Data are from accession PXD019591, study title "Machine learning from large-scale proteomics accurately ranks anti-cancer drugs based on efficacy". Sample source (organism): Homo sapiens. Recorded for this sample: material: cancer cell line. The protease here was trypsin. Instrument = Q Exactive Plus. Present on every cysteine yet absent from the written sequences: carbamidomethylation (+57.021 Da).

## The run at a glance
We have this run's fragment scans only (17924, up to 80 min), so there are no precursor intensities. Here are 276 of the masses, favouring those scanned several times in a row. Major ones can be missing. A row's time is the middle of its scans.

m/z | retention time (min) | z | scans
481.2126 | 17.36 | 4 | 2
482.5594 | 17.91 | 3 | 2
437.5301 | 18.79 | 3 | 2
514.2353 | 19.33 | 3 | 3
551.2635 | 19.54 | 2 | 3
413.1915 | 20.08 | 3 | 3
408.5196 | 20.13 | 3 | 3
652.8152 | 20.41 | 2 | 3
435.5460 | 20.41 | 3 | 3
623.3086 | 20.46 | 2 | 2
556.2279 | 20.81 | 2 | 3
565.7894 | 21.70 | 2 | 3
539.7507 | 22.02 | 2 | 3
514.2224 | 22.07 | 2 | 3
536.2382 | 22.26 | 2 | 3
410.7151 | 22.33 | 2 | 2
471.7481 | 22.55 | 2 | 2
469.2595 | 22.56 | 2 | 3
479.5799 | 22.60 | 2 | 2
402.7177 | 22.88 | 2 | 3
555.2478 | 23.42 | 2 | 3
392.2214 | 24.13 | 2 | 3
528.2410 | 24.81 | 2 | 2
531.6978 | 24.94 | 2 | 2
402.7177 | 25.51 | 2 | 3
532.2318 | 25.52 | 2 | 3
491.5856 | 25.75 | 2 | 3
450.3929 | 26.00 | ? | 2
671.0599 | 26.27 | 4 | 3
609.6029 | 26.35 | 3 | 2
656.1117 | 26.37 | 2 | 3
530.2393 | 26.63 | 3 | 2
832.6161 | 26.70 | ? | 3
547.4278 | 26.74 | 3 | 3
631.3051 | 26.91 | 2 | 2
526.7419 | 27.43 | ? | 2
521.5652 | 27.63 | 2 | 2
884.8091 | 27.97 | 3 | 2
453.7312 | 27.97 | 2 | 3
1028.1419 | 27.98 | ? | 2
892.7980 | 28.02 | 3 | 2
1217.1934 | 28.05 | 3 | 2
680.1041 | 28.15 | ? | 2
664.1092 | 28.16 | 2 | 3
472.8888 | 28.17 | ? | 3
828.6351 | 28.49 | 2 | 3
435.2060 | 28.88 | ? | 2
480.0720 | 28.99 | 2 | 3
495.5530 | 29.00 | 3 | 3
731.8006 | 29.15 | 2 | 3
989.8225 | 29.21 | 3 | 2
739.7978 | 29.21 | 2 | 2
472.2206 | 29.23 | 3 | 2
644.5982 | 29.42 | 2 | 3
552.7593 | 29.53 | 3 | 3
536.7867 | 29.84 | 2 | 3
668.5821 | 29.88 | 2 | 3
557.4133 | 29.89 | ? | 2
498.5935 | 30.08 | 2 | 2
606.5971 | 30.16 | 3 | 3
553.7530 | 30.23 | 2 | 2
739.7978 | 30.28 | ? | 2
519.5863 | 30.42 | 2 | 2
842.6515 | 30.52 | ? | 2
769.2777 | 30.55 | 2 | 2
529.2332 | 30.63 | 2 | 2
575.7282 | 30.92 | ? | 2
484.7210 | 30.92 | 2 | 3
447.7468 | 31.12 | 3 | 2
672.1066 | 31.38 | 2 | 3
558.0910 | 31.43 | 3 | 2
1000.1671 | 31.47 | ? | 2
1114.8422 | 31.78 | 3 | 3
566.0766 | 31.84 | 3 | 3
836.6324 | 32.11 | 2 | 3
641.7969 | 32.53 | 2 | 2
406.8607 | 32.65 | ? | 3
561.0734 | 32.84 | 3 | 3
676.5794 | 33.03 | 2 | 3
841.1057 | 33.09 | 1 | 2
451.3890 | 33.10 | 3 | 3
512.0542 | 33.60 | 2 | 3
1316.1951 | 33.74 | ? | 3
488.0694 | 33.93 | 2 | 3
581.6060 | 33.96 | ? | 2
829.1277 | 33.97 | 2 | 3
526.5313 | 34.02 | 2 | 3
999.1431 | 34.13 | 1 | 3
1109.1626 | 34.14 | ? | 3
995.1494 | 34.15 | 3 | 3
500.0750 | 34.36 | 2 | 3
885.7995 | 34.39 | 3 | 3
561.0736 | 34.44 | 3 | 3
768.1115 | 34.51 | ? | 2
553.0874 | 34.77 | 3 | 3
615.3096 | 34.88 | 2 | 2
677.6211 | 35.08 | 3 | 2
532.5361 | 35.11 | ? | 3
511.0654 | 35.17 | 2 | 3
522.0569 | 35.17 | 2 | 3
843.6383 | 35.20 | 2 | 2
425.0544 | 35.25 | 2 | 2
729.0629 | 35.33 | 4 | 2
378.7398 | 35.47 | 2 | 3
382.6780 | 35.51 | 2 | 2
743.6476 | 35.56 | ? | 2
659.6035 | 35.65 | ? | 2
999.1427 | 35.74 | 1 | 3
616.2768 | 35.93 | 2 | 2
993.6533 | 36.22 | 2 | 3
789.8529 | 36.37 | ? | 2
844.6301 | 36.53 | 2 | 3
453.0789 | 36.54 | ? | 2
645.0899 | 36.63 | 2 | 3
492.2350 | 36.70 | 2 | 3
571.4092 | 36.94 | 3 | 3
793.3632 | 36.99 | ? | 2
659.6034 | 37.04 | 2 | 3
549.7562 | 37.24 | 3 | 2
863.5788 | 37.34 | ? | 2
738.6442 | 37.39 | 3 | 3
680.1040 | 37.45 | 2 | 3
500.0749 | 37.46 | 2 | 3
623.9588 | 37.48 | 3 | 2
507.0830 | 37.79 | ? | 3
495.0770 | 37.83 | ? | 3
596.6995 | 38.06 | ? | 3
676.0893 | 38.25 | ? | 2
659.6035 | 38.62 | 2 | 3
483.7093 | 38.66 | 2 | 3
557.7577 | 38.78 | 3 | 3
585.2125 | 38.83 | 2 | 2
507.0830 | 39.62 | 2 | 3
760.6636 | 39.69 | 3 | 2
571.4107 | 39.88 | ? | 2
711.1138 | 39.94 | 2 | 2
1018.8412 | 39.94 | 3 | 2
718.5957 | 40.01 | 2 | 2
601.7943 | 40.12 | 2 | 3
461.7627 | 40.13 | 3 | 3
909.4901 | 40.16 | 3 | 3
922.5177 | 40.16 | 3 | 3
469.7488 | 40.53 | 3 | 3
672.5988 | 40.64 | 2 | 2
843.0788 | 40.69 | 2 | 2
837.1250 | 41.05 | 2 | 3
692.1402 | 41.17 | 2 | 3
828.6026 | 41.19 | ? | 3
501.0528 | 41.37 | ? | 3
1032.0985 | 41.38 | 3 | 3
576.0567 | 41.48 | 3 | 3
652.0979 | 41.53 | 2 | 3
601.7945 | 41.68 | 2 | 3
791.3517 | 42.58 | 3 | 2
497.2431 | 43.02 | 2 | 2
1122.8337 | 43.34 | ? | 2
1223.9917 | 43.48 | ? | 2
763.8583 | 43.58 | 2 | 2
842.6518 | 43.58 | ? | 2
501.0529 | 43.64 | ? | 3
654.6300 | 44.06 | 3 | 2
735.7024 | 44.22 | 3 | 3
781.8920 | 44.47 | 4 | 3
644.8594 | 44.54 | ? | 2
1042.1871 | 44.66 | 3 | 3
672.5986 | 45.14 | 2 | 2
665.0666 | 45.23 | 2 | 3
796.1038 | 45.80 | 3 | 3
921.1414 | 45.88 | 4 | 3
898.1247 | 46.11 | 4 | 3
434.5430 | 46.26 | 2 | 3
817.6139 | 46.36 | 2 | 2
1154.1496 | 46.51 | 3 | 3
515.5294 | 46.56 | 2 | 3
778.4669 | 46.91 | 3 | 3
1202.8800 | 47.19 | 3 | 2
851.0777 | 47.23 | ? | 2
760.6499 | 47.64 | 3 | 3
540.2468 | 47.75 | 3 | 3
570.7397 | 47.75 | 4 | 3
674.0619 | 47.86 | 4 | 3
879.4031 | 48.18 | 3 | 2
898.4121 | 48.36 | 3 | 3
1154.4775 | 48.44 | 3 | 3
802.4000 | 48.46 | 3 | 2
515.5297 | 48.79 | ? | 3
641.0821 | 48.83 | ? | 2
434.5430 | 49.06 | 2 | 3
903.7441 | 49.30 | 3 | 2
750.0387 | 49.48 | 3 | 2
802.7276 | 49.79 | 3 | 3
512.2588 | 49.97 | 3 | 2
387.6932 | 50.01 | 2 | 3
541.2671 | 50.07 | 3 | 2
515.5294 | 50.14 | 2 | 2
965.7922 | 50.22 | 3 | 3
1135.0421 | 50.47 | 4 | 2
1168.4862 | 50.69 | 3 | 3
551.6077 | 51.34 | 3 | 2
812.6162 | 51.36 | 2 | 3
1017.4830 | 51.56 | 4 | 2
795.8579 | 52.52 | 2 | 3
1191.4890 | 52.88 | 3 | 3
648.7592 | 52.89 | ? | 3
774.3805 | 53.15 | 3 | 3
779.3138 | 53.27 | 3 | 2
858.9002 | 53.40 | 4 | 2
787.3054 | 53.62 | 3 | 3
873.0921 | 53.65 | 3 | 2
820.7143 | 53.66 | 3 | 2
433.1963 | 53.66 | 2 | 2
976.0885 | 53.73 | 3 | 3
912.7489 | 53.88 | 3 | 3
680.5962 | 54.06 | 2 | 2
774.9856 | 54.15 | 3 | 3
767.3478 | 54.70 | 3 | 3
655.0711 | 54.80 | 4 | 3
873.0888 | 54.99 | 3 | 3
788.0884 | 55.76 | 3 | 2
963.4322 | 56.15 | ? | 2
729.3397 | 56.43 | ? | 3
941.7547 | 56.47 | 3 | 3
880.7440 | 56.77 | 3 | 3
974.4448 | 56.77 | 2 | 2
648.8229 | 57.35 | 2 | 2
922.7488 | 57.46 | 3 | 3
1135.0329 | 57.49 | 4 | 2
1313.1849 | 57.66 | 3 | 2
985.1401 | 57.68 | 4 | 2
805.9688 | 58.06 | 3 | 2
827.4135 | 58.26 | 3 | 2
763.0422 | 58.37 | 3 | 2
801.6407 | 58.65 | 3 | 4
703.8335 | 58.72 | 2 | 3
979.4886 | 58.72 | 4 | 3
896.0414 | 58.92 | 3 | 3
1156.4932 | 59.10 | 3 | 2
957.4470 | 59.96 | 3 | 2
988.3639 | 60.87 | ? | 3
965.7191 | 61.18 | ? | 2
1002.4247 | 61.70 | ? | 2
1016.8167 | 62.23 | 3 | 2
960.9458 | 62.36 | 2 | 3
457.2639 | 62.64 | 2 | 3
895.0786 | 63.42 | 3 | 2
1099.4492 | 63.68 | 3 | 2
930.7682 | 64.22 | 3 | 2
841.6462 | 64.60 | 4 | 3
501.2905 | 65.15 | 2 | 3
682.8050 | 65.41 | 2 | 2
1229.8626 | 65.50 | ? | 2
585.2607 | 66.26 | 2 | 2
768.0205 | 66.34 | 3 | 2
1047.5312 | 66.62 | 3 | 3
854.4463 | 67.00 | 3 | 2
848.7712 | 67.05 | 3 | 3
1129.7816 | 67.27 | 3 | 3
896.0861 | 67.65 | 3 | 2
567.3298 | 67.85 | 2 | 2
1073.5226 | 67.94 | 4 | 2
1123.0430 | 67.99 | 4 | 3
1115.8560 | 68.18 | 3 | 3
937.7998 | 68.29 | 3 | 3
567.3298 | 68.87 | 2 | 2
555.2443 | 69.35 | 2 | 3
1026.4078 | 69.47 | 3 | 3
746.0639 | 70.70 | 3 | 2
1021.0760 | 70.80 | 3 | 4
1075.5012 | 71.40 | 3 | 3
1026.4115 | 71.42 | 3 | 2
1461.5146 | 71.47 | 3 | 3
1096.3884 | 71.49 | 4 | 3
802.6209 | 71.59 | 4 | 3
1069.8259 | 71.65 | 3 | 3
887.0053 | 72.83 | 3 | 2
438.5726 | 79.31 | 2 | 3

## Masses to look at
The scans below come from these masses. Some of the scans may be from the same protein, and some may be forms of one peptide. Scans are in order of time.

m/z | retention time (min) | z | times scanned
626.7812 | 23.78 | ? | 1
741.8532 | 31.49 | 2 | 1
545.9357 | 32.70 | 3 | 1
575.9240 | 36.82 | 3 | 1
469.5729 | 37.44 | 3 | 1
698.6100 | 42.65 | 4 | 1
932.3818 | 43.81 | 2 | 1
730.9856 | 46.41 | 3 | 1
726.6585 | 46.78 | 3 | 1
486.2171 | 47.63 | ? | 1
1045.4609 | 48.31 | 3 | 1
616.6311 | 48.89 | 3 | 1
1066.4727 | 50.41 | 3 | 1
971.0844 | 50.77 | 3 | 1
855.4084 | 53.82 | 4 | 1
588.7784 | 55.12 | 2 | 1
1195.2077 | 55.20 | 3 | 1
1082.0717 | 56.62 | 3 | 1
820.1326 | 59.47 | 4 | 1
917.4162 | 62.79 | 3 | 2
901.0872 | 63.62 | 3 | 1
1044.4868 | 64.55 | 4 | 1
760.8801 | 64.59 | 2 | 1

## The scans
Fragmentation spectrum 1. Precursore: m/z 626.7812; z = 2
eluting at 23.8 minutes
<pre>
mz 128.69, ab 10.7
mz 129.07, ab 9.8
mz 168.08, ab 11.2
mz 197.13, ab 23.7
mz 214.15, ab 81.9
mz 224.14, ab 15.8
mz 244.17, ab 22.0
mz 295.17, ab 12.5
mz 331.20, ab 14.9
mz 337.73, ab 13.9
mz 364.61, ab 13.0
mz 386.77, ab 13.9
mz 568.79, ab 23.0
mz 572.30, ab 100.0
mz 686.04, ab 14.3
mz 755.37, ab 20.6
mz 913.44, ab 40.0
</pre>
Peak labels:
244.17 → y2 +PK
331.20 → y3 +S
572.30 → y6 +PGS
755.37 → y8-H3PO4
913.44 → y10-H3PO4
224.14 → b2-H2O
295.17 → b3-H2O
214.15 → a2
Possible peptides:
#1 QIASNS(ph)PGSSPK	highly likely
Source protein: Protein TANC1 (TANC1, Q9C0D5)

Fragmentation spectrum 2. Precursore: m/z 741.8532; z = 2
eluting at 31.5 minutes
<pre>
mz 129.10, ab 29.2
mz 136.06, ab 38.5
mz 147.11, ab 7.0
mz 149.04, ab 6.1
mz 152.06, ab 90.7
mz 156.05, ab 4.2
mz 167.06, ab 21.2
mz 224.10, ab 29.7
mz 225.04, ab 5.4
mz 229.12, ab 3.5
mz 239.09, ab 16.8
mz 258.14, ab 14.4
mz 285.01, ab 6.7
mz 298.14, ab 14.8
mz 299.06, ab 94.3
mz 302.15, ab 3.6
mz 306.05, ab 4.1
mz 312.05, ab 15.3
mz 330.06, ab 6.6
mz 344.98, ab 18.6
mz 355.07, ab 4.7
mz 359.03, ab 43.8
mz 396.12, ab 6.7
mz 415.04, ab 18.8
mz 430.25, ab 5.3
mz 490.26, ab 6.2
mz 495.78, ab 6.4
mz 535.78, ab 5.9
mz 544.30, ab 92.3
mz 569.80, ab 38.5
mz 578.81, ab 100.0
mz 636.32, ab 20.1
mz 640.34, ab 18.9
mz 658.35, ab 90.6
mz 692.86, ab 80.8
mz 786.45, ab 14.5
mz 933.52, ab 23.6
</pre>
Peak labels:
147.11 → y1 +K
490.26 → y4 +SQQ
658.35 → y6 +PA
786.45 → y7 +K
933.52 → y8 +F
495.78 → y9^2 +G
544.30 → y10^2 +P
229.12 → b2 +ID
396.12 → b3 +S(ph)
129.10 → y1-H2O
258.14 → y2-NH3
640.34 → y6-H2O
535.78 → y10-NH3^2
578.81 → y11-H3PO4^2
636.32 → y12-H3PO4^2
298.14 → b3-H3PO4
692.86 → p-H3PO4^2
302.15 → internal-PGF
430.25 → internal-PGFK
Possible peptides:
#1 IDS(ph)PGFKPASQQK	almost certain
Source protein: Tight junction protein 1 (TJP1, Q07157)

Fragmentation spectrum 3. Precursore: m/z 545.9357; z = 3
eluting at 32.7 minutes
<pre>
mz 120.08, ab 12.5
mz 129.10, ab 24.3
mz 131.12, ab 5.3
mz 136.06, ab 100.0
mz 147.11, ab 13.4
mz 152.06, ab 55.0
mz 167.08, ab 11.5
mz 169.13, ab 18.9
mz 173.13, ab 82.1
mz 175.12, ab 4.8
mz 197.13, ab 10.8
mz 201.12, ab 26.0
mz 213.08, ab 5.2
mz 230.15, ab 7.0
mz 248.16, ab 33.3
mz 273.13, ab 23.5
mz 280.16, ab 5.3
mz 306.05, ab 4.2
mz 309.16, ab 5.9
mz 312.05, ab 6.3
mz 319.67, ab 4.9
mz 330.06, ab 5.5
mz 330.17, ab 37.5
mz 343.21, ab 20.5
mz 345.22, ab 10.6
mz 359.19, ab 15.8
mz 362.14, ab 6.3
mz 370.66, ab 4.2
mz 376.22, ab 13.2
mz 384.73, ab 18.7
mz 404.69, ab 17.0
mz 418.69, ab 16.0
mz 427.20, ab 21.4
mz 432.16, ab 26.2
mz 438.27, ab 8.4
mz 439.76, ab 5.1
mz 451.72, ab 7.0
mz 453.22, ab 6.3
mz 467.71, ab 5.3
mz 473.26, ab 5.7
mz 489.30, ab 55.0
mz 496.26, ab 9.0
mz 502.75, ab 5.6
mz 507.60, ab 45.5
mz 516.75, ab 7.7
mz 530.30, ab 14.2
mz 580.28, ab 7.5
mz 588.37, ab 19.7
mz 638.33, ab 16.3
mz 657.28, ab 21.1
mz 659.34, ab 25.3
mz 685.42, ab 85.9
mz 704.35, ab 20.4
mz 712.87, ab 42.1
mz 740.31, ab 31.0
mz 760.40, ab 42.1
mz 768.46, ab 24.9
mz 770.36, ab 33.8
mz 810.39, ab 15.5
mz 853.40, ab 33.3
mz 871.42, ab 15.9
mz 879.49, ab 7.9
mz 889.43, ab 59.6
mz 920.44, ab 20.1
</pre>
Peak labels:
147.11 → y1 +K
248.16 → y2 +T
376.22 → y3 +Q
489.30 → y4 +L
588.37 → y5 +V
685.42 → y6 +P
343.21 → y6^2
273.13 → b4^2
770.36 → b6 +PQ
129.10 → y1-H2O
230.15 → y2-H2O
359.19 → y3-NH3
768.46 → y7-H3PO4
384.73 → y7-H3PO4^2
712.87 → y12-H3PO4^2
853.40 → b7-H3PO4
427.20 → b7-H3PO4^2
432.16 → internal-CRD
438.27 → internal-PVLQ
Possible peptides:
#1 ICRDPQT(ph)PVLQTK	almost certain
Source protein: Targeting protein for Xklp2 (TPX2, Q9ULW0)

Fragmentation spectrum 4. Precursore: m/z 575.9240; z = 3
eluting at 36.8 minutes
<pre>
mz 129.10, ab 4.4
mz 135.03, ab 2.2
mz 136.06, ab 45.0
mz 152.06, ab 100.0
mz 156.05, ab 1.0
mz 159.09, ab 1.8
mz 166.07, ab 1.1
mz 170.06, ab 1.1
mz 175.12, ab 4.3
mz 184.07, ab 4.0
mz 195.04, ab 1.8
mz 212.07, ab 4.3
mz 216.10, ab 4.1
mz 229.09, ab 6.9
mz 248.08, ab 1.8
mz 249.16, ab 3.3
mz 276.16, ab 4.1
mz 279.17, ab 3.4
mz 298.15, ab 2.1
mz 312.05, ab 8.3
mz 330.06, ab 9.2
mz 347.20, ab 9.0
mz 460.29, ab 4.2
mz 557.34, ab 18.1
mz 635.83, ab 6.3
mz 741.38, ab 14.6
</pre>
Peak labels:
175.12 → y1 +R
276.16 → y2 +T
347.20 → y3 +A
460.29 → y4 +L
557.34 → y5 +P
279.17 → y5^2
229.09 → b2 +NN
741.38 → y7-H3PO4
635.83 → y11-H3PO4^2
212.07 → b2-NH3
159.09 → imm W
Possible peptides:
#1 NNESQWKDS(ph)PLATR	almost certain
Source protein: Ubiquitin conjugation factor E4 B (UBE4B, O95155)

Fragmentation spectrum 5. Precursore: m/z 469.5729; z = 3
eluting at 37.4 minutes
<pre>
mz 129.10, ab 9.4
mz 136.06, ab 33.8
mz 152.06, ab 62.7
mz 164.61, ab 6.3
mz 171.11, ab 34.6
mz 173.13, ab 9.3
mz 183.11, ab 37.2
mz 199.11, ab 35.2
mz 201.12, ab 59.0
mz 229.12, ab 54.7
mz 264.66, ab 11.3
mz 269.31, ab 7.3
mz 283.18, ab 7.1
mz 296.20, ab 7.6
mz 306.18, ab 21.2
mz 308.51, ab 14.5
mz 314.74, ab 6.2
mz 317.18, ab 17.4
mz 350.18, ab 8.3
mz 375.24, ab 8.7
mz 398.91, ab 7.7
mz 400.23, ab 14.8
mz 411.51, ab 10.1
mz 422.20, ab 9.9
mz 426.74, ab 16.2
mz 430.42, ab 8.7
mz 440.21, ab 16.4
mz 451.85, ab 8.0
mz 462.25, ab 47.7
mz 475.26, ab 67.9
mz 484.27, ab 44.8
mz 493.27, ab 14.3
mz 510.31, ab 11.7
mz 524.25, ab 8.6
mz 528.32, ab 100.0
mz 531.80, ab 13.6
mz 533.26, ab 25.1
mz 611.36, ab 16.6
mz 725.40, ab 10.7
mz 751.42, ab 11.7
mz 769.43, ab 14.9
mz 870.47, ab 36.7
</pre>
Peak labels:
528.32 → y4
264.66 → y4^2
533.26 → y9^2
229.12 → b2 +LD
129.10 → y1-H2O
510.31 → y4-H2O
611.36 → y5-H3PO4
306.18 → y5-H3PO4^2
769.43 → y7-H3PO4
870.47 → y8-H3PO4
484.27 → y9-H3PO4^2
524.25 → y9-H2O^2
201.12 → a2
171.11 → internal-PT-CO
199.11 → internal-PT
Possible peptides:
#1 LDIPTGTT(ph)PQRK	highly likely
Source protein: Kinesin-like protein KIF11 (KIF11, P52732)

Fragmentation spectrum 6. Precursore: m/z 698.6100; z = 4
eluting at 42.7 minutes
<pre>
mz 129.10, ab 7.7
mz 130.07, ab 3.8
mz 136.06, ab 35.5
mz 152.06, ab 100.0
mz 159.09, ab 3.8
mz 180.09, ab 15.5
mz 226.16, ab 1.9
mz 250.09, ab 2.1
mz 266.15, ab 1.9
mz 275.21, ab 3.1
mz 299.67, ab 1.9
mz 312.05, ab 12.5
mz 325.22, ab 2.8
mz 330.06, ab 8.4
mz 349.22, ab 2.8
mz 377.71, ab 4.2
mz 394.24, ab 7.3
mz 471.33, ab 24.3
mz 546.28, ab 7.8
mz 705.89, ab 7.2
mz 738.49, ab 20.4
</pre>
Peak labels:
275.21 → y2 +KK
471.33 → y4 +PV
738.49 → y7 +PAV
705.89 → y13^2
226.16 → b2 +KP
394.24 → b4 +PA
129.10 → y1-H2O
377.71 → b8-H3PO4^2
266.15 → internal-PPA
325.22 → internal-PVK
159.09 → imm W
Possible peptides:
#1 KPPAPPS(ph)PVQSQSPSTNWSPAVPVKK	about even
#2 KPPAPPSPVQSQS(ph)PSTNWSPAVPVKK	less likely
#3 KPPAPPSPVQS(ph)QSPSTNWSPAVPVKK	less likely
These differ only in where the modification sits.
Source protein: Serine/arginine repetitive matrix protein 1 (SRRM1, Q8IYB3)

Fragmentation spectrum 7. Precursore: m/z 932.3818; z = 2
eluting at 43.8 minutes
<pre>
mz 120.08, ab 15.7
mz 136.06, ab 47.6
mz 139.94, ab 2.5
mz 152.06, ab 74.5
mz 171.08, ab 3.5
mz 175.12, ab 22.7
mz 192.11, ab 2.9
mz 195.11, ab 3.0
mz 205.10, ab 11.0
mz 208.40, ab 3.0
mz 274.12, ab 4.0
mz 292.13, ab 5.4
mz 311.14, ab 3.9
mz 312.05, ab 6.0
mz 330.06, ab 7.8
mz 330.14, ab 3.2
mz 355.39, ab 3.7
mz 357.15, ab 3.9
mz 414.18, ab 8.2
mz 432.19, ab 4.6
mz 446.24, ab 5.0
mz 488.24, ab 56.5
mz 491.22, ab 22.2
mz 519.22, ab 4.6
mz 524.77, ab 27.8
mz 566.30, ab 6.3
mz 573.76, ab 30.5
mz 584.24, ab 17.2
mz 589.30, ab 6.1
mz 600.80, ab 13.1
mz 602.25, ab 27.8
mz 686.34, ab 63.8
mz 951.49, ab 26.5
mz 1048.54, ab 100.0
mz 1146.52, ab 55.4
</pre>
Peak labels:
175.12 → y1 +R
488.24 → y4 +PSE
589.30 → y5 +T
686.34 → y6 +P
1146.52 → y10
573.76 → y10^2
205.10 → b2 +FG
292.13 → b3 +S
951.49 → y9-H3PO4
1048.54 → y10-H3PO4
524.77 → y10-H3PO4^2
274.12 → b3-H2O
432.19 → b5-H3PO4
519.22 → b6-H3PO4
195.11 → internal-PP
120.08 → imm F
Possible peptides:
#1 FGST(ph)GSTPPVS(ph)PTPSER	about even
#2 FGSTGS(ph)TPPVS(ph)PTPSER	less likely
#3 FGSTGST(ph)PPVS(ph)PTPSER	less likely
#4 FGS(ph)TGSTPPVS(ph)PTPSER	less likely
These differ only in where the modification sits.
Source protein: Myocardin-related transcription factor A (MRTFA, Q969V6)

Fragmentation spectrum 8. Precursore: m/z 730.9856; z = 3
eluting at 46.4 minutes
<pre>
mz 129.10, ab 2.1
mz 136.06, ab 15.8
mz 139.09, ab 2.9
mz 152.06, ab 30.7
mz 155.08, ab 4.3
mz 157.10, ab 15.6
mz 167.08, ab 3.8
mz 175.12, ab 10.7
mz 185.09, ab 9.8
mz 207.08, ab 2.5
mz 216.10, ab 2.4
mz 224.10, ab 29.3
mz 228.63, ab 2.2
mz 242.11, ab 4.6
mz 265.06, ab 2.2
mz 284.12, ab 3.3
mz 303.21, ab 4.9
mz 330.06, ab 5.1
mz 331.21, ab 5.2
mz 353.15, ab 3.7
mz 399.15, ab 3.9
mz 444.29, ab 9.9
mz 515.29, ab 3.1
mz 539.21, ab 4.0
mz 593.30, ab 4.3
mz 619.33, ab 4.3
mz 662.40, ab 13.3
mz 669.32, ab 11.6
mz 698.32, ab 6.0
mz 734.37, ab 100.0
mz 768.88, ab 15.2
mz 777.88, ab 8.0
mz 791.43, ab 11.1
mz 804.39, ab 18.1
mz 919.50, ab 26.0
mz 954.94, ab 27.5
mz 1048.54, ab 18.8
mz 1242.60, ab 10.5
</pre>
Peak labels:
175.12 → y1 +R
331.21 → y3 +GV
444.29 → y4 +L
662.40 → y6 +AF
791.43 → y7 +E
919.50 → y8 +Q
1048.54 → y9 +E
593.30 → y10^2 +H
734.37 → y14^2
185.09 → b2 +SP
242.11 → b3 +G
768.88 → y15-H3PO4^2
804.39 → y16-H3PO4^2
954.94 → y19-H3PO4^2
167.08 → b2-H2O
224.10 → b3-H2O
353.15 → b4-H2O
539.21 → b6-H2O
157.10 → a2
698.32 → p-H3PO4^3
155.08 → internal-PG
265.06 → internal-S(ph)P
284.12 → internal-PGE
Possible peptides:
#1 SPGEDAS(ph)PGAGHEQEAFLGVR	highly likely
Source protein: Beta/gamma crystallin domain-containing protein 1 (CRYBG1, Q9Y4K1)

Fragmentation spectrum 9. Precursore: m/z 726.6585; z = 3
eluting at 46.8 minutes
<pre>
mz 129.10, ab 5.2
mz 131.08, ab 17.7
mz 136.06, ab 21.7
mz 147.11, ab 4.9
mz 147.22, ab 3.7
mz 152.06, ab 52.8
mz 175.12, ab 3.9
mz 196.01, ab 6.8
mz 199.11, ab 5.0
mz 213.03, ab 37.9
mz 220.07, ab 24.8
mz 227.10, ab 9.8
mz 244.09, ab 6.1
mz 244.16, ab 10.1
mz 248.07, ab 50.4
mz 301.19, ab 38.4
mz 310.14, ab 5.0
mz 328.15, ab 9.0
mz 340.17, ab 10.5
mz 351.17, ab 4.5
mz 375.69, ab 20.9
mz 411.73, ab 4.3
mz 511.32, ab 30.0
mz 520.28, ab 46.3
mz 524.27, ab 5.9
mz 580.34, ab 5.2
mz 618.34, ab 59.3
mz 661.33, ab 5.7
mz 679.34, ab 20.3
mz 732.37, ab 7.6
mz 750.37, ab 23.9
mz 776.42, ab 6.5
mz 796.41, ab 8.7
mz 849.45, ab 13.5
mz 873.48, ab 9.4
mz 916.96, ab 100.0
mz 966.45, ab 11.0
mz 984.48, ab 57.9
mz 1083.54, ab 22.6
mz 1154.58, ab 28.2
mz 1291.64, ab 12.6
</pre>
Peak labels:
147.11 → y1 +K
244.16 → y2 +P
301.19 → y3 +G
511.32 → y5 +PI
248.07 → b2 +SC
129.10 → y1-H2O
580.34 → y6-H3PO4
796.41 → y8-H3PO4
984.48 → y10-H3PO4
1083.54 → y11-H3PO4
1154.58 → y12-H3PO4
1291.64 → y13-H3PO4
916.96 → y18-H3PO4^2
220.07 → a2
199.11 → internal-PE-CO
227.10 → internal-PE
328.15 → internal-PET
679.34 → internal-PETLTH
Possible peptides:
#1 SCPETLTHAVGMSES(ph)PIGPK	more likely than not
#2 SCPETLTHAVGMS(ph)ESPIGPK	less likely
These differ only in where the modification sits.
Source protein: Tensin-3 (TNS3, Q68CZ2)

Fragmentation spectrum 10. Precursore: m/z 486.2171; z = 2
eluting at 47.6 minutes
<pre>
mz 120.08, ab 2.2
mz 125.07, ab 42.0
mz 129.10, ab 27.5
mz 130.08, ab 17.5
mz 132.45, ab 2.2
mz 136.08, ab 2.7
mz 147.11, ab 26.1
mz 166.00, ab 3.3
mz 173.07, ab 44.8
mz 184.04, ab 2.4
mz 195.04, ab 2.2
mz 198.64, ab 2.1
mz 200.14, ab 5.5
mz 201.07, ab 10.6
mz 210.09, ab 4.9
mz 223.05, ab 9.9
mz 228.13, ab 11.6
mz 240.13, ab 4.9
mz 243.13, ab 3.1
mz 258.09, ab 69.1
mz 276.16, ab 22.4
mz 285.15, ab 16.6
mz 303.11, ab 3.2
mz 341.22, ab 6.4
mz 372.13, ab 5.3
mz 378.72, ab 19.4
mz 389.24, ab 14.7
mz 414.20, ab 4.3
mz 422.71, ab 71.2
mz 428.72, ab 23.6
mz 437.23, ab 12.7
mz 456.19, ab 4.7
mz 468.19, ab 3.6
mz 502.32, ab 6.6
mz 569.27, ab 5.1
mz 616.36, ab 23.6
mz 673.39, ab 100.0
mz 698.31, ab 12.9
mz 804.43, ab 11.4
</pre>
Peak labels:
147.11 → y1 +K
276.16 → y2 +E
389.24 → y3 +L
502.32 → y4 +L
616.36 → y5 +N
673.39 → y6 +G
804.43 → y7 +M
129.10 → y1-H2O
130.08 → y1-NH3
201.07 → b2-H3PO4
258.09 → b3-H3PO4
372.13 → b4-H3PO4
437.23 → p-H3PO4^2
200.14 → internal-NL-CO
228.13 → internal-NL
243.13 → internal-LE
285.15 → internal-GNL
303.11 → internal-MGN
341.22 → internal-NLL
Possible peptides:
#1 S(ph)MGNLLEK	almost certain
Source protein: Plakophilin-2 (PKP2, Q99959)

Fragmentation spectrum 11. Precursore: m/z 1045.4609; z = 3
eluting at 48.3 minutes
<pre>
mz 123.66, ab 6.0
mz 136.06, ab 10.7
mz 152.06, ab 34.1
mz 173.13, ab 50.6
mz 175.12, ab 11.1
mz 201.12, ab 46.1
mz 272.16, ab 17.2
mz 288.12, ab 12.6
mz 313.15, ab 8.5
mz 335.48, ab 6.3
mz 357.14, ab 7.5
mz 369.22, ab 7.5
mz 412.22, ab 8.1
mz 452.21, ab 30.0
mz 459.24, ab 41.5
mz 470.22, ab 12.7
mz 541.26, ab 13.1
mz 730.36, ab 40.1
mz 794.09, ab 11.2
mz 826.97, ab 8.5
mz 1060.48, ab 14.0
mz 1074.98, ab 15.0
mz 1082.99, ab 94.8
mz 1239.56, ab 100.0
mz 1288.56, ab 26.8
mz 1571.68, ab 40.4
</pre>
Peak labels:
175.12 → y1 +R
459.24 → y3 +HF
730.36 → y6 +GVD
1060.48 → y9 +SQD
1571.68 → y14
1288.56 → y24^2
201.12 → b2 +SL
272.16 → b3 +A
1239.56 → y24-H3PO4^2
470.22 → b5-H2O
541.26 → b6-H2O
173.13 → a2
288.12 → internal-ASE
313.15 → internal-PSQ
412.22 → internal-PSLN
Possible peptides:
#1 SLASEAPSQPSLNGGS(ph)PEGVESQDGVDHFR	more likely than not
#2 SLASEAPSQPS(ph)LNGGSPEGVESQDGVDHFR	less likely
#3 SLASEAPS(ph)QPSLNGGSPEGVESQDGVDHFR	less likely
These differ only in where the modification sits.
Source protein: DNA-binding protein SMUBP-2 (IGHMBP2, P38935)

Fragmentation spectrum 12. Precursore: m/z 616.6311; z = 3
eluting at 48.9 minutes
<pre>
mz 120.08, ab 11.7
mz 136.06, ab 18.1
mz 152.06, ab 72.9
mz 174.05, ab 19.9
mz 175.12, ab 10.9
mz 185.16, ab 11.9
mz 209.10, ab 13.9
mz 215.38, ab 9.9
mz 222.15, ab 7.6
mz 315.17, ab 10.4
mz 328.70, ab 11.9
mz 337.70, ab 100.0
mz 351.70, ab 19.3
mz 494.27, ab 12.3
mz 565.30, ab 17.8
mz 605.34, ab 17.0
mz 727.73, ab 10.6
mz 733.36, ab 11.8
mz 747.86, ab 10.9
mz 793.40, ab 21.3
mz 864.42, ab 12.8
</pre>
Peak labels:
175.12 → y1 +R
494.27 → y4 +TFA
565.30 → y5 +A
793.40 → y7 +NN
864.42 → y8 +A
209.10 → b2 +AH
605.34 → b6-H3PO4
351.70 → b7-H3PO4^2
120.08 → imm F
Possible peptides:
#1 AHTLLS(ph)PPSANNATFAR	highly likely
#2 AHT(ph)LLSPPSANNATFAR	less likely
These differ only in where the modification sits.
Source protein: DNA polymerase delta subunit 2 (POLD2, P49005)

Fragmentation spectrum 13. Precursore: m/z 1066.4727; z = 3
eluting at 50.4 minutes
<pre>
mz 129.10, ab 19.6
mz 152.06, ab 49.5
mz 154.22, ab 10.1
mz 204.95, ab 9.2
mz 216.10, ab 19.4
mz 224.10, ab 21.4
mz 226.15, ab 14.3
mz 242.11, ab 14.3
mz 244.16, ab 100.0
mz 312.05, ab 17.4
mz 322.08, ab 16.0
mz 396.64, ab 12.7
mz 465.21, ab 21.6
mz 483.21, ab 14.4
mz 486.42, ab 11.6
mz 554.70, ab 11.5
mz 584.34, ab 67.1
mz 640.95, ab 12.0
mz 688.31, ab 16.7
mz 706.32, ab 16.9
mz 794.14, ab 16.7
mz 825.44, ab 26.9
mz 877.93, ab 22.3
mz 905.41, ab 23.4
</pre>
Peak labels: none made
Possible peptides: unidentified

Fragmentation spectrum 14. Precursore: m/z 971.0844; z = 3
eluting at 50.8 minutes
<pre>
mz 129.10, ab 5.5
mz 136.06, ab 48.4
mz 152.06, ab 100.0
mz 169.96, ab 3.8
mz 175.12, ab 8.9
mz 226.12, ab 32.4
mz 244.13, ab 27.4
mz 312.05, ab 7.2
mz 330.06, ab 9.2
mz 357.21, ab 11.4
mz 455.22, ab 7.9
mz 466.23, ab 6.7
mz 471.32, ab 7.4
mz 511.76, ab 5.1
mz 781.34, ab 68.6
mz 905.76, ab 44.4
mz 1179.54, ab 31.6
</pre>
Peak labels:
175.12 → y1 +R
466.23 → y4 +GSF
781.34 → y7 +GEE
455.22 → y8^2 +K
511.76 → y9^2 +L
244.13 → b3 +GSV
357.21 → b4 +I
226.12 → b3-H2O
Possible peptides:
#1 GSVILDS(ph)GHLSTASSS(ph)DDLKGEEGSFR	less likely
#2 GSVILDSGHLS(ph)TASSS(ph)DDLKGEEGSFR	less likely
#3 GSVILDS(ph)GHLSTAS(ph)SSDDLKGEEGSFR	less likely
#4 GSVILDS(ph)GHLSTASS(ph)SDDLKGEEGSFR	less likely
These differ only in where the modification sits.
Source protein: Unconventional myosin-XVIIIa (MYO18A, Q92614), if the peptide is right

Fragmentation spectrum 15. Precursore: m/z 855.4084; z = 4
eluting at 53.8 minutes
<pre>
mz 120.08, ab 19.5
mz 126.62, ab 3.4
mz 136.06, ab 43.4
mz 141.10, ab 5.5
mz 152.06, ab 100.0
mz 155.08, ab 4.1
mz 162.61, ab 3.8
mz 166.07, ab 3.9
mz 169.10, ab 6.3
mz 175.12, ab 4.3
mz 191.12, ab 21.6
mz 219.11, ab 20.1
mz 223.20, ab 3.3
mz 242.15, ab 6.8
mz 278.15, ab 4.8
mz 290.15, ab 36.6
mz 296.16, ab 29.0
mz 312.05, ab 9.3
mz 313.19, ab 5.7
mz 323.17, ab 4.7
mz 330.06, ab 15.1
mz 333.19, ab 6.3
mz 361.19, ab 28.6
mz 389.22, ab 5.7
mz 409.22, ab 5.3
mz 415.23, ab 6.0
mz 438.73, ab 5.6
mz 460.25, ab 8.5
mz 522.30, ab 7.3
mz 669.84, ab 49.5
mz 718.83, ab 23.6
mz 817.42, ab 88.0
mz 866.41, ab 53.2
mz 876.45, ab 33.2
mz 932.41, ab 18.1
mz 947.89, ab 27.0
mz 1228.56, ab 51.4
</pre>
Peak labels:
175.12 → y1 +R
409.22 → y3 +SF
522.30 → y4 +L
876.45 → y7 +PEQ
438.73 → y7^2
718.83 → y13^2
866.41 → y16^2 +PPT
219.11 → b2 +AF
290.15 → b3 +A
361.19 → b4 +A
460.25 → b5 +V
669.84 → y13-H3PO4^2
817.42 → y16-H3PO4^2
191.12 → a2
333.19 → a4
141.10 → internal-AP-CO
155.08 → internal-PG
169.10 → internal-AP
242.15 → internal-QL
278.15 → internal-PPT-H2O
296.16 → internal-PPT
323.17 → internal-QPP
389.22 → internal-FAAV
120.08 → imm F
Possible peptides:
#1 AFAAVPTSHPPEDAPAQPPTPGPAAS(ph)PEQLSFR	highly likely
Source protein: Protein scribble homolog (SCRIB, Q14160)

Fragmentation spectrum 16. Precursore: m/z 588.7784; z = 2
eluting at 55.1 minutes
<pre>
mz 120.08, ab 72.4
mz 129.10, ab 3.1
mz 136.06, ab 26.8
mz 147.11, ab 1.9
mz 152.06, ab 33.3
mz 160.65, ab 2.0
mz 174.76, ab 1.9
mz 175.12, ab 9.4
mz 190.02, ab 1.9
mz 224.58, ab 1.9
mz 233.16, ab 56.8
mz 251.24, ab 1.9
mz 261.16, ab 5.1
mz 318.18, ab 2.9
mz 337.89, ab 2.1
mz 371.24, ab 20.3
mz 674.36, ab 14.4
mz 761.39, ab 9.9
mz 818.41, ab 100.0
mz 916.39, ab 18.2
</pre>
Peak labels: none made
Possible peptides: unidentified

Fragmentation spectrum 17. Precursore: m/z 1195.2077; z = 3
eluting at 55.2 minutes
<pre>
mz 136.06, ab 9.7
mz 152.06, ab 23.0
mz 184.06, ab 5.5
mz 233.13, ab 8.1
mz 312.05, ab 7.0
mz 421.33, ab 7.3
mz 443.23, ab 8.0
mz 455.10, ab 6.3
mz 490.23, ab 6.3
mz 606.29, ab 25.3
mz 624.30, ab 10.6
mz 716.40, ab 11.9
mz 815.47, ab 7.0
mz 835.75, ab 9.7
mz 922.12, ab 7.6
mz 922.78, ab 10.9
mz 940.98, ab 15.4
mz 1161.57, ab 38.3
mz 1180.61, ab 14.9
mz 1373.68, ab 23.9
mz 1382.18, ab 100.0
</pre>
Peak labels:
716.40 → y6
815.47 → y7 +V
1180.61 → y10 +NHN
940.98 → y18^2
1161.57 → y22^2
624.30 → b7-H3PO4
443.23 → internal-NLTN
Possible peptides:
#1 AEASS(ph)PVPYLS(ph)PETNPASSTSAVNHNVNLTNVR	less likely
#2 AEAS(ph)SPVPYLS(ph)PETNPASSTSAVNHNVNLTNVR	less likely
#3 AEASS(ph)PVPY(ph)LSPETNPASSTSAVNHNVNLTNVR	less likely
These differ only in where the modification sits.
Source protein: Tight junction protein 1 (TJP1, Q07157), if the peptide is right

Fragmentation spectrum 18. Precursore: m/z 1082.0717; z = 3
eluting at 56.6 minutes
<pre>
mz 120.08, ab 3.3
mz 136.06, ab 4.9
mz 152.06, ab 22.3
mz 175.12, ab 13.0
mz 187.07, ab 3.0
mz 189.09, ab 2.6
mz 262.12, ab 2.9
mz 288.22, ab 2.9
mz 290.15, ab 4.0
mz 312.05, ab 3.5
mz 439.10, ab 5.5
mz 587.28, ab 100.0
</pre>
Peak labels:
175.12 → y1 +R
290.15 → y2 +D
587.28 → y5 +PEA
187.07 → internal-EG
120.08 → imm F
Possible peptides:
#1 YDTNNNEEEEGEQFDFDS(ph)GDEIPEADR	about even
#2 YDT(ph)NNNEEEEGEQFDFDSGDEIPEADR	less likely
#3 Y(ph)DTNNNEEEEGEQFDFDSGDEIPEADR	less likely
These differ only in where the modification sits.
Source protein: Rho guanine nucleotide exchange factor 10 (ARHGEF10, O15013), if the peptide is right

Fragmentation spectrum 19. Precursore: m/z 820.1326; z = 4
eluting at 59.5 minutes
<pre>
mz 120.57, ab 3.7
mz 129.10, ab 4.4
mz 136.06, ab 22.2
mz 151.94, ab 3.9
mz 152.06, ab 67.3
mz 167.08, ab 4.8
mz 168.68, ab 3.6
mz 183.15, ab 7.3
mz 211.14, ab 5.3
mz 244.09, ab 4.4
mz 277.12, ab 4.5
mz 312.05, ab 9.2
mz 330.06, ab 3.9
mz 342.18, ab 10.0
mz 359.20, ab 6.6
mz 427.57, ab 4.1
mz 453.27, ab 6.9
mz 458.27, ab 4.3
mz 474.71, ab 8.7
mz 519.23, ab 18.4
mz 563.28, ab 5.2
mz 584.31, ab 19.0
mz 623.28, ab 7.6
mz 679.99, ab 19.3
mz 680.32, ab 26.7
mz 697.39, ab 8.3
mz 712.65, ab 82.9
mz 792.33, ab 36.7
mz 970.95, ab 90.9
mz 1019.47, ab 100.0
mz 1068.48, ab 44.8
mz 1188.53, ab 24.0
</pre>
Peak labels:
359.20 → y3 +PSR
519.23 → y4 +C
792.33 → y7 +GSE
1188.53 → y11
1068.48 → y19^2
712.65 → y19^3
342.18 → b3 +MPL
584.31 → b5 +LE
697.39 → b6 +L
183.15 → internal-PL-CO
211.14 → internal-PL
244.09 → internal-GGE
453.27 → internal-PLLE
Possible peptides:
#1 MPLLELGGETTPPLSTERS(ph)PEAVGSECPSR	about even
#2 MPLLELGGETTPPLS(ph)TERSPEAVGSECPSR	less likely
#3 MPLLELGGETTPPLST(ph)ERSPEAVGSECPSR	less likely
These differ only in where the modification sits.
Source protein: Beta/gamma crystallin domain-containing protein 1 (CRYBG1, Q9Y4K1)

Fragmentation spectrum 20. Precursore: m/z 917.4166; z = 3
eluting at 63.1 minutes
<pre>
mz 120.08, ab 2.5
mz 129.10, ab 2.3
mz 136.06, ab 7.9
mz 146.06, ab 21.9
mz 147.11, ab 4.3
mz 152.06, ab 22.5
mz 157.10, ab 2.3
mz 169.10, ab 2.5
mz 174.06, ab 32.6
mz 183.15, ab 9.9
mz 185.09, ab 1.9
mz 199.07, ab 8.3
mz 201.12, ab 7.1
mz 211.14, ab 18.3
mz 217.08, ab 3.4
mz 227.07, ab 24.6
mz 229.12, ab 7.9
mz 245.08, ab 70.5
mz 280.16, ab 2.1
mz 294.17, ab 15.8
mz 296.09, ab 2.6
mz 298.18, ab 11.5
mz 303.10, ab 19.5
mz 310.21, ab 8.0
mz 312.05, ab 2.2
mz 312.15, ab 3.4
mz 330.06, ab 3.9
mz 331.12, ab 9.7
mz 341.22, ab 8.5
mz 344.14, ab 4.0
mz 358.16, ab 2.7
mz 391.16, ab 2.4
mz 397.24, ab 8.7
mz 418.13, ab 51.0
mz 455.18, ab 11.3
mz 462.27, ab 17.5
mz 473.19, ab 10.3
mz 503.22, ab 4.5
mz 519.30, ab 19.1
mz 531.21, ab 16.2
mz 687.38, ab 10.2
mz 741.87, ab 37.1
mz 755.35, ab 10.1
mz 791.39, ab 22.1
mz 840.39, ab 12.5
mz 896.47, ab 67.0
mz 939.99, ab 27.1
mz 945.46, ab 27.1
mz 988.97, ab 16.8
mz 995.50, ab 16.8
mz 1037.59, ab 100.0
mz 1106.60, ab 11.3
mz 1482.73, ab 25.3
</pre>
Peak labels:
147.11 → y1 +K
462.27 → y4 +PAF
687.38 → y6 +PQ
1037.59 → y9 +PPR
519.30 → y9^2
840.39 → y15^2
945.46 → y17^2 +PL
988.97 → y18^2 +S
174.06 → b1 +(ac)-M
303.10 → b2 +E
418.13 → b3 +D
531.21 → b4 +L
129.10 → y1-H2O
1106.60 → y10-H3PO4
1482.73 → y14-H3PO4
741.87 → y14-H3PO4^2
791.39 → y15-H3PO4^2
896.47 → y17-H3PO4^2
939.99 → y18-H3PO4^2
146.06 → a1
503.22 → a4
157.10 → internal-SP-CO
169.10 → internal-PA
183.15 → internal-PL-CO
185.09 → internal-SP
201.12 → internal-DL-CO
211.14 → internal-PL
217.08 → internal-ED-CO
227.07 → internal-ED-H2O
229.12 → internal-DL
245.08 → internal-ED
280.16 → internal-SPL-H2O
298.18 → internal-SPL
310.21 → internal-PLV
331.12 → internal-DQS
344.14 → internal-DLD
358.16 → internal-EDL
397.24 → internal-SPLV
473.19 → internal-EDLD
120.08 → imm F
Possible peptides:
#1 (ac)-MEDLDQSPLVSSSDS(ph)PPRPQPAFK	more likely than not
#2 (ac)-MEDLDQSPLVSS(ph)SDSPPRPQPAFK	less likely
#3 (ac)-MEDLDQSPLVSSS(ph)DSPPRPQPAFK	less likely
#4 (ac)-MEDLDQSPLVS(ph)SSDSPPRPQPAFK	less likely
These differ only in where the modification sits.
Source protein: Reticulon-4 (RTN4, Q9NQC3)

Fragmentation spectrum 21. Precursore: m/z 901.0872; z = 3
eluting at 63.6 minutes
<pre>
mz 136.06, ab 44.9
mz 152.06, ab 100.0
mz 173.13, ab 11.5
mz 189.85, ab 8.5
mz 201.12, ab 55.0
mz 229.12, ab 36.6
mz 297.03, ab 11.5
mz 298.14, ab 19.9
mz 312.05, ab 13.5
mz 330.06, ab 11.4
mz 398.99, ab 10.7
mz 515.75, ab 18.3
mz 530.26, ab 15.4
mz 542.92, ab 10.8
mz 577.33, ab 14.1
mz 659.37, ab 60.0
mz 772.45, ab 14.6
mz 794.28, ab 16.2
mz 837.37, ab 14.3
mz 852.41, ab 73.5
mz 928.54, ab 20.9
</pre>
Peak labels:
659.37 → y6
772.45 → y7 +L
928.54 → y9 +GV
577.33 → y11^2 +PQ
229.12 → b2 +DL
298.14 → b3-H3PO4
201.12 → a2
Possible peptides:
#1 DLS(ph)LGLDDSRTNT(ph)PQGVLPSSQLK	less likely
#2 DLS(ph)LGLDDS(ph)RTNTPQGVLPSSQLK	less likely
#3 DLSLGLDDS(ph)RTNT(ph)PQGVLPSSQLK	less likely
#4 DLS(ph)LGLDDSRT(ph)NTPQGVLPSSQLK	less likely
These differ only in where the modification sits.
Source protein: Cyclin-dependent kinase 13 (CDK13, Q14004), if the peptide is right

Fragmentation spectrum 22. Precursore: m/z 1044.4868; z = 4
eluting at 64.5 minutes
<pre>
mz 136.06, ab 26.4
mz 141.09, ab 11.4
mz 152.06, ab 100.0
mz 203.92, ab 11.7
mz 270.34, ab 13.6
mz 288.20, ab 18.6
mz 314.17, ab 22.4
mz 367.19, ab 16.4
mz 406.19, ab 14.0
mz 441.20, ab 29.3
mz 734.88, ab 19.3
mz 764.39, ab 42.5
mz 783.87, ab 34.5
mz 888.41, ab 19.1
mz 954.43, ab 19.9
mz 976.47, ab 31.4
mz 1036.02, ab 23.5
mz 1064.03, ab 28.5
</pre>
Peak labels:
288.20 → y2 +LR
764.39 → y6
976.47 → y8 +PD
783.87 → y13^2
314.17 → b3 +LAE
734.88 → y13-H3PO4^2
1064.03 → y20-H3PO4^2
367.19 → b4-H2O
441.20 → internal-PVED
Possible peptides:
#1 LAEAPS(ph)PAPTPSPTPVEDLGPQTSTSPGRLS(ph)PDFAEELR	less likely
#2 LAEAPSPAPTPS(ph)PTPVEDLGPQTSTSPGRLS(ph)PDFAEELR	less likely
#3 LAEAPSPAPT(ph)PSPTPVEDLGPQTSTSPGRLS(ph)PDFAEELR	less likely
#4 LAEAPSPAPTPSPT(ph)PVEDLGPQTSTSPGRLS(ph)PDFAEELR	less likely
These differ only in where the modification sits.
Source protein: a variant or close relative of Protein scribble homolog (SCRIB, Q14160), if the peptide is right

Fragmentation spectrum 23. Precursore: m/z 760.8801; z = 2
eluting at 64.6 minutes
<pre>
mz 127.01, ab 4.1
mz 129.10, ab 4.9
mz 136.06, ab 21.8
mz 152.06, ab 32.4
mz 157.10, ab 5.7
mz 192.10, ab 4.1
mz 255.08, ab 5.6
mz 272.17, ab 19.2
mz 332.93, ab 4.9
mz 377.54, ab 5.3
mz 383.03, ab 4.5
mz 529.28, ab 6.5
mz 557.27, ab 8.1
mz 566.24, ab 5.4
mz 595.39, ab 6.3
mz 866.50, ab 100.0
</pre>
Peak labels:
272.17 → y2 +PR
595.39 → y5 +PLL
866.50 → y8 +PSS
157.10 → b2 +GV
557.27 → b6-H3PO4
129.10 → a2
Possible peptides:
#1 GVSMS(ph)LPSSPLLPR	about even
#2 GVS(ph)MSLPSSPLLPR	less likely
These differ only in where the modification sits.
Source protein: Protein TANC1 (TANC1, Q9C0D5)

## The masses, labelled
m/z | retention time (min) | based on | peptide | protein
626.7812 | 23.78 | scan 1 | QIASNS(ph)PGSSPK | TANC1
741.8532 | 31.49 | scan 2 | IDS(ph)PGFKPASQQK | TJP1
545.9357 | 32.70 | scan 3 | ICRDPQT(ph)PVLQTK | TPX2
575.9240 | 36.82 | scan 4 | NNESQWKDS(ph)PLATR | UBE4B
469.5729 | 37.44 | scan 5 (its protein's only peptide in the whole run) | LDIPTGTT(ph)PQRK | KIF11 (rests on one peptide)
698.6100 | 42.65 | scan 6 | KPPAPPS(ph)PVQSQSPSTNWSPAVPVKK (site uncertain) | SRRM1
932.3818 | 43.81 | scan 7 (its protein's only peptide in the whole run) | FGST(ph)GSTPPVS(ph)PTPSER (site uncertain) | MRTFA (rests on one peptide)
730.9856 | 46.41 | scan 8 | SPGEDAS(ph)PGAGHEQEAFLGVR | CRYBG1
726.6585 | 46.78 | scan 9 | SCPETLTHAVGMSES(ph)PIGPK (site uncertain) | TNS3
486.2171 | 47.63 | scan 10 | S(ph)MGNLLEK | PKP2
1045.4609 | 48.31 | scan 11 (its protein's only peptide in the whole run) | SLASEAPSQPSLNGGS(ph)PEGVESQDGVDHFR (site uncertain) | IGHMBP2 (rests on one peptide)
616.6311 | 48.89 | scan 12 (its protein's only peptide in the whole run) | AHTLLS(ph)PPSANNATFAR (site uncertain) | POLD2 (rests on one peptide)
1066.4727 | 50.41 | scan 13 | not assigned | -
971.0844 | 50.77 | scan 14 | GSVILDS(ph)GHLSTASSS(ph)DDLKGEEGSFR (only a guess) | MYO18A, if the peptide is right
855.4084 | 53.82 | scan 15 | AFAAVPTSHPPEDAPAQPPTPGPAAS(ph)PEQLSFR | SCRIB
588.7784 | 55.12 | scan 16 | not assigned | -
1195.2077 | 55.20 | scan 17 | AEASS(ph)PVPYLS(ph)PETNPASSTSAVNHNVNLTNVR (only a guess) | TJP1, if the peptide is right
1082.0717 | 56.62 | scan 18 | YDTNNNEEEEGEQFDFDS(ph)GDEIPEADR (only a guess) | ARHGEF10, if the peptide is right
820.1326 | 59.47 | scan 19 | MPLLELGGETTPPLSTERS(ph)PEAVGSECPSR (site uncertain) | CRYBG1
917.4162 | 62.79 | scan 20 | (ac)-MEDLDQSPLVSSSDS(ph)PPRPQPAFK (site uncertain) | RTN4
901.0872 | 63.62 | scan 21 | DLS(ph)LGLDDSRTNT(ph)PQGVLPSSQLK (only a guess) | CDK13, if the peptide is right
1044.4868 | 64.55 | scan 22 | LAEAPS(ph)PAPTPSPTPVEDLGPQTSTSPGRLS(ph)PDFAEELR (only a guess) | a variant or close relative of SCRIB, if the peptide is right
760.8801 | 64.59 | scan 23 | GVSMS(ph)LPSSPLLPR (site uncertain) | TANC1

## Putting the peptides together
- Scans 1 and 23: 2 peptides of Protein TANC1 (TANC1, Q9C0D5). These scans cover residues 59-72 and 439-450 of its 1861 residues.
- Scans 8 and 19: 2 peptides of Beta/gamma crystallin domain-containing protein 1 (CRYBG1, Q9Y4K1). These scans cover residues 274-294 and 923-952 of its 2131 residues.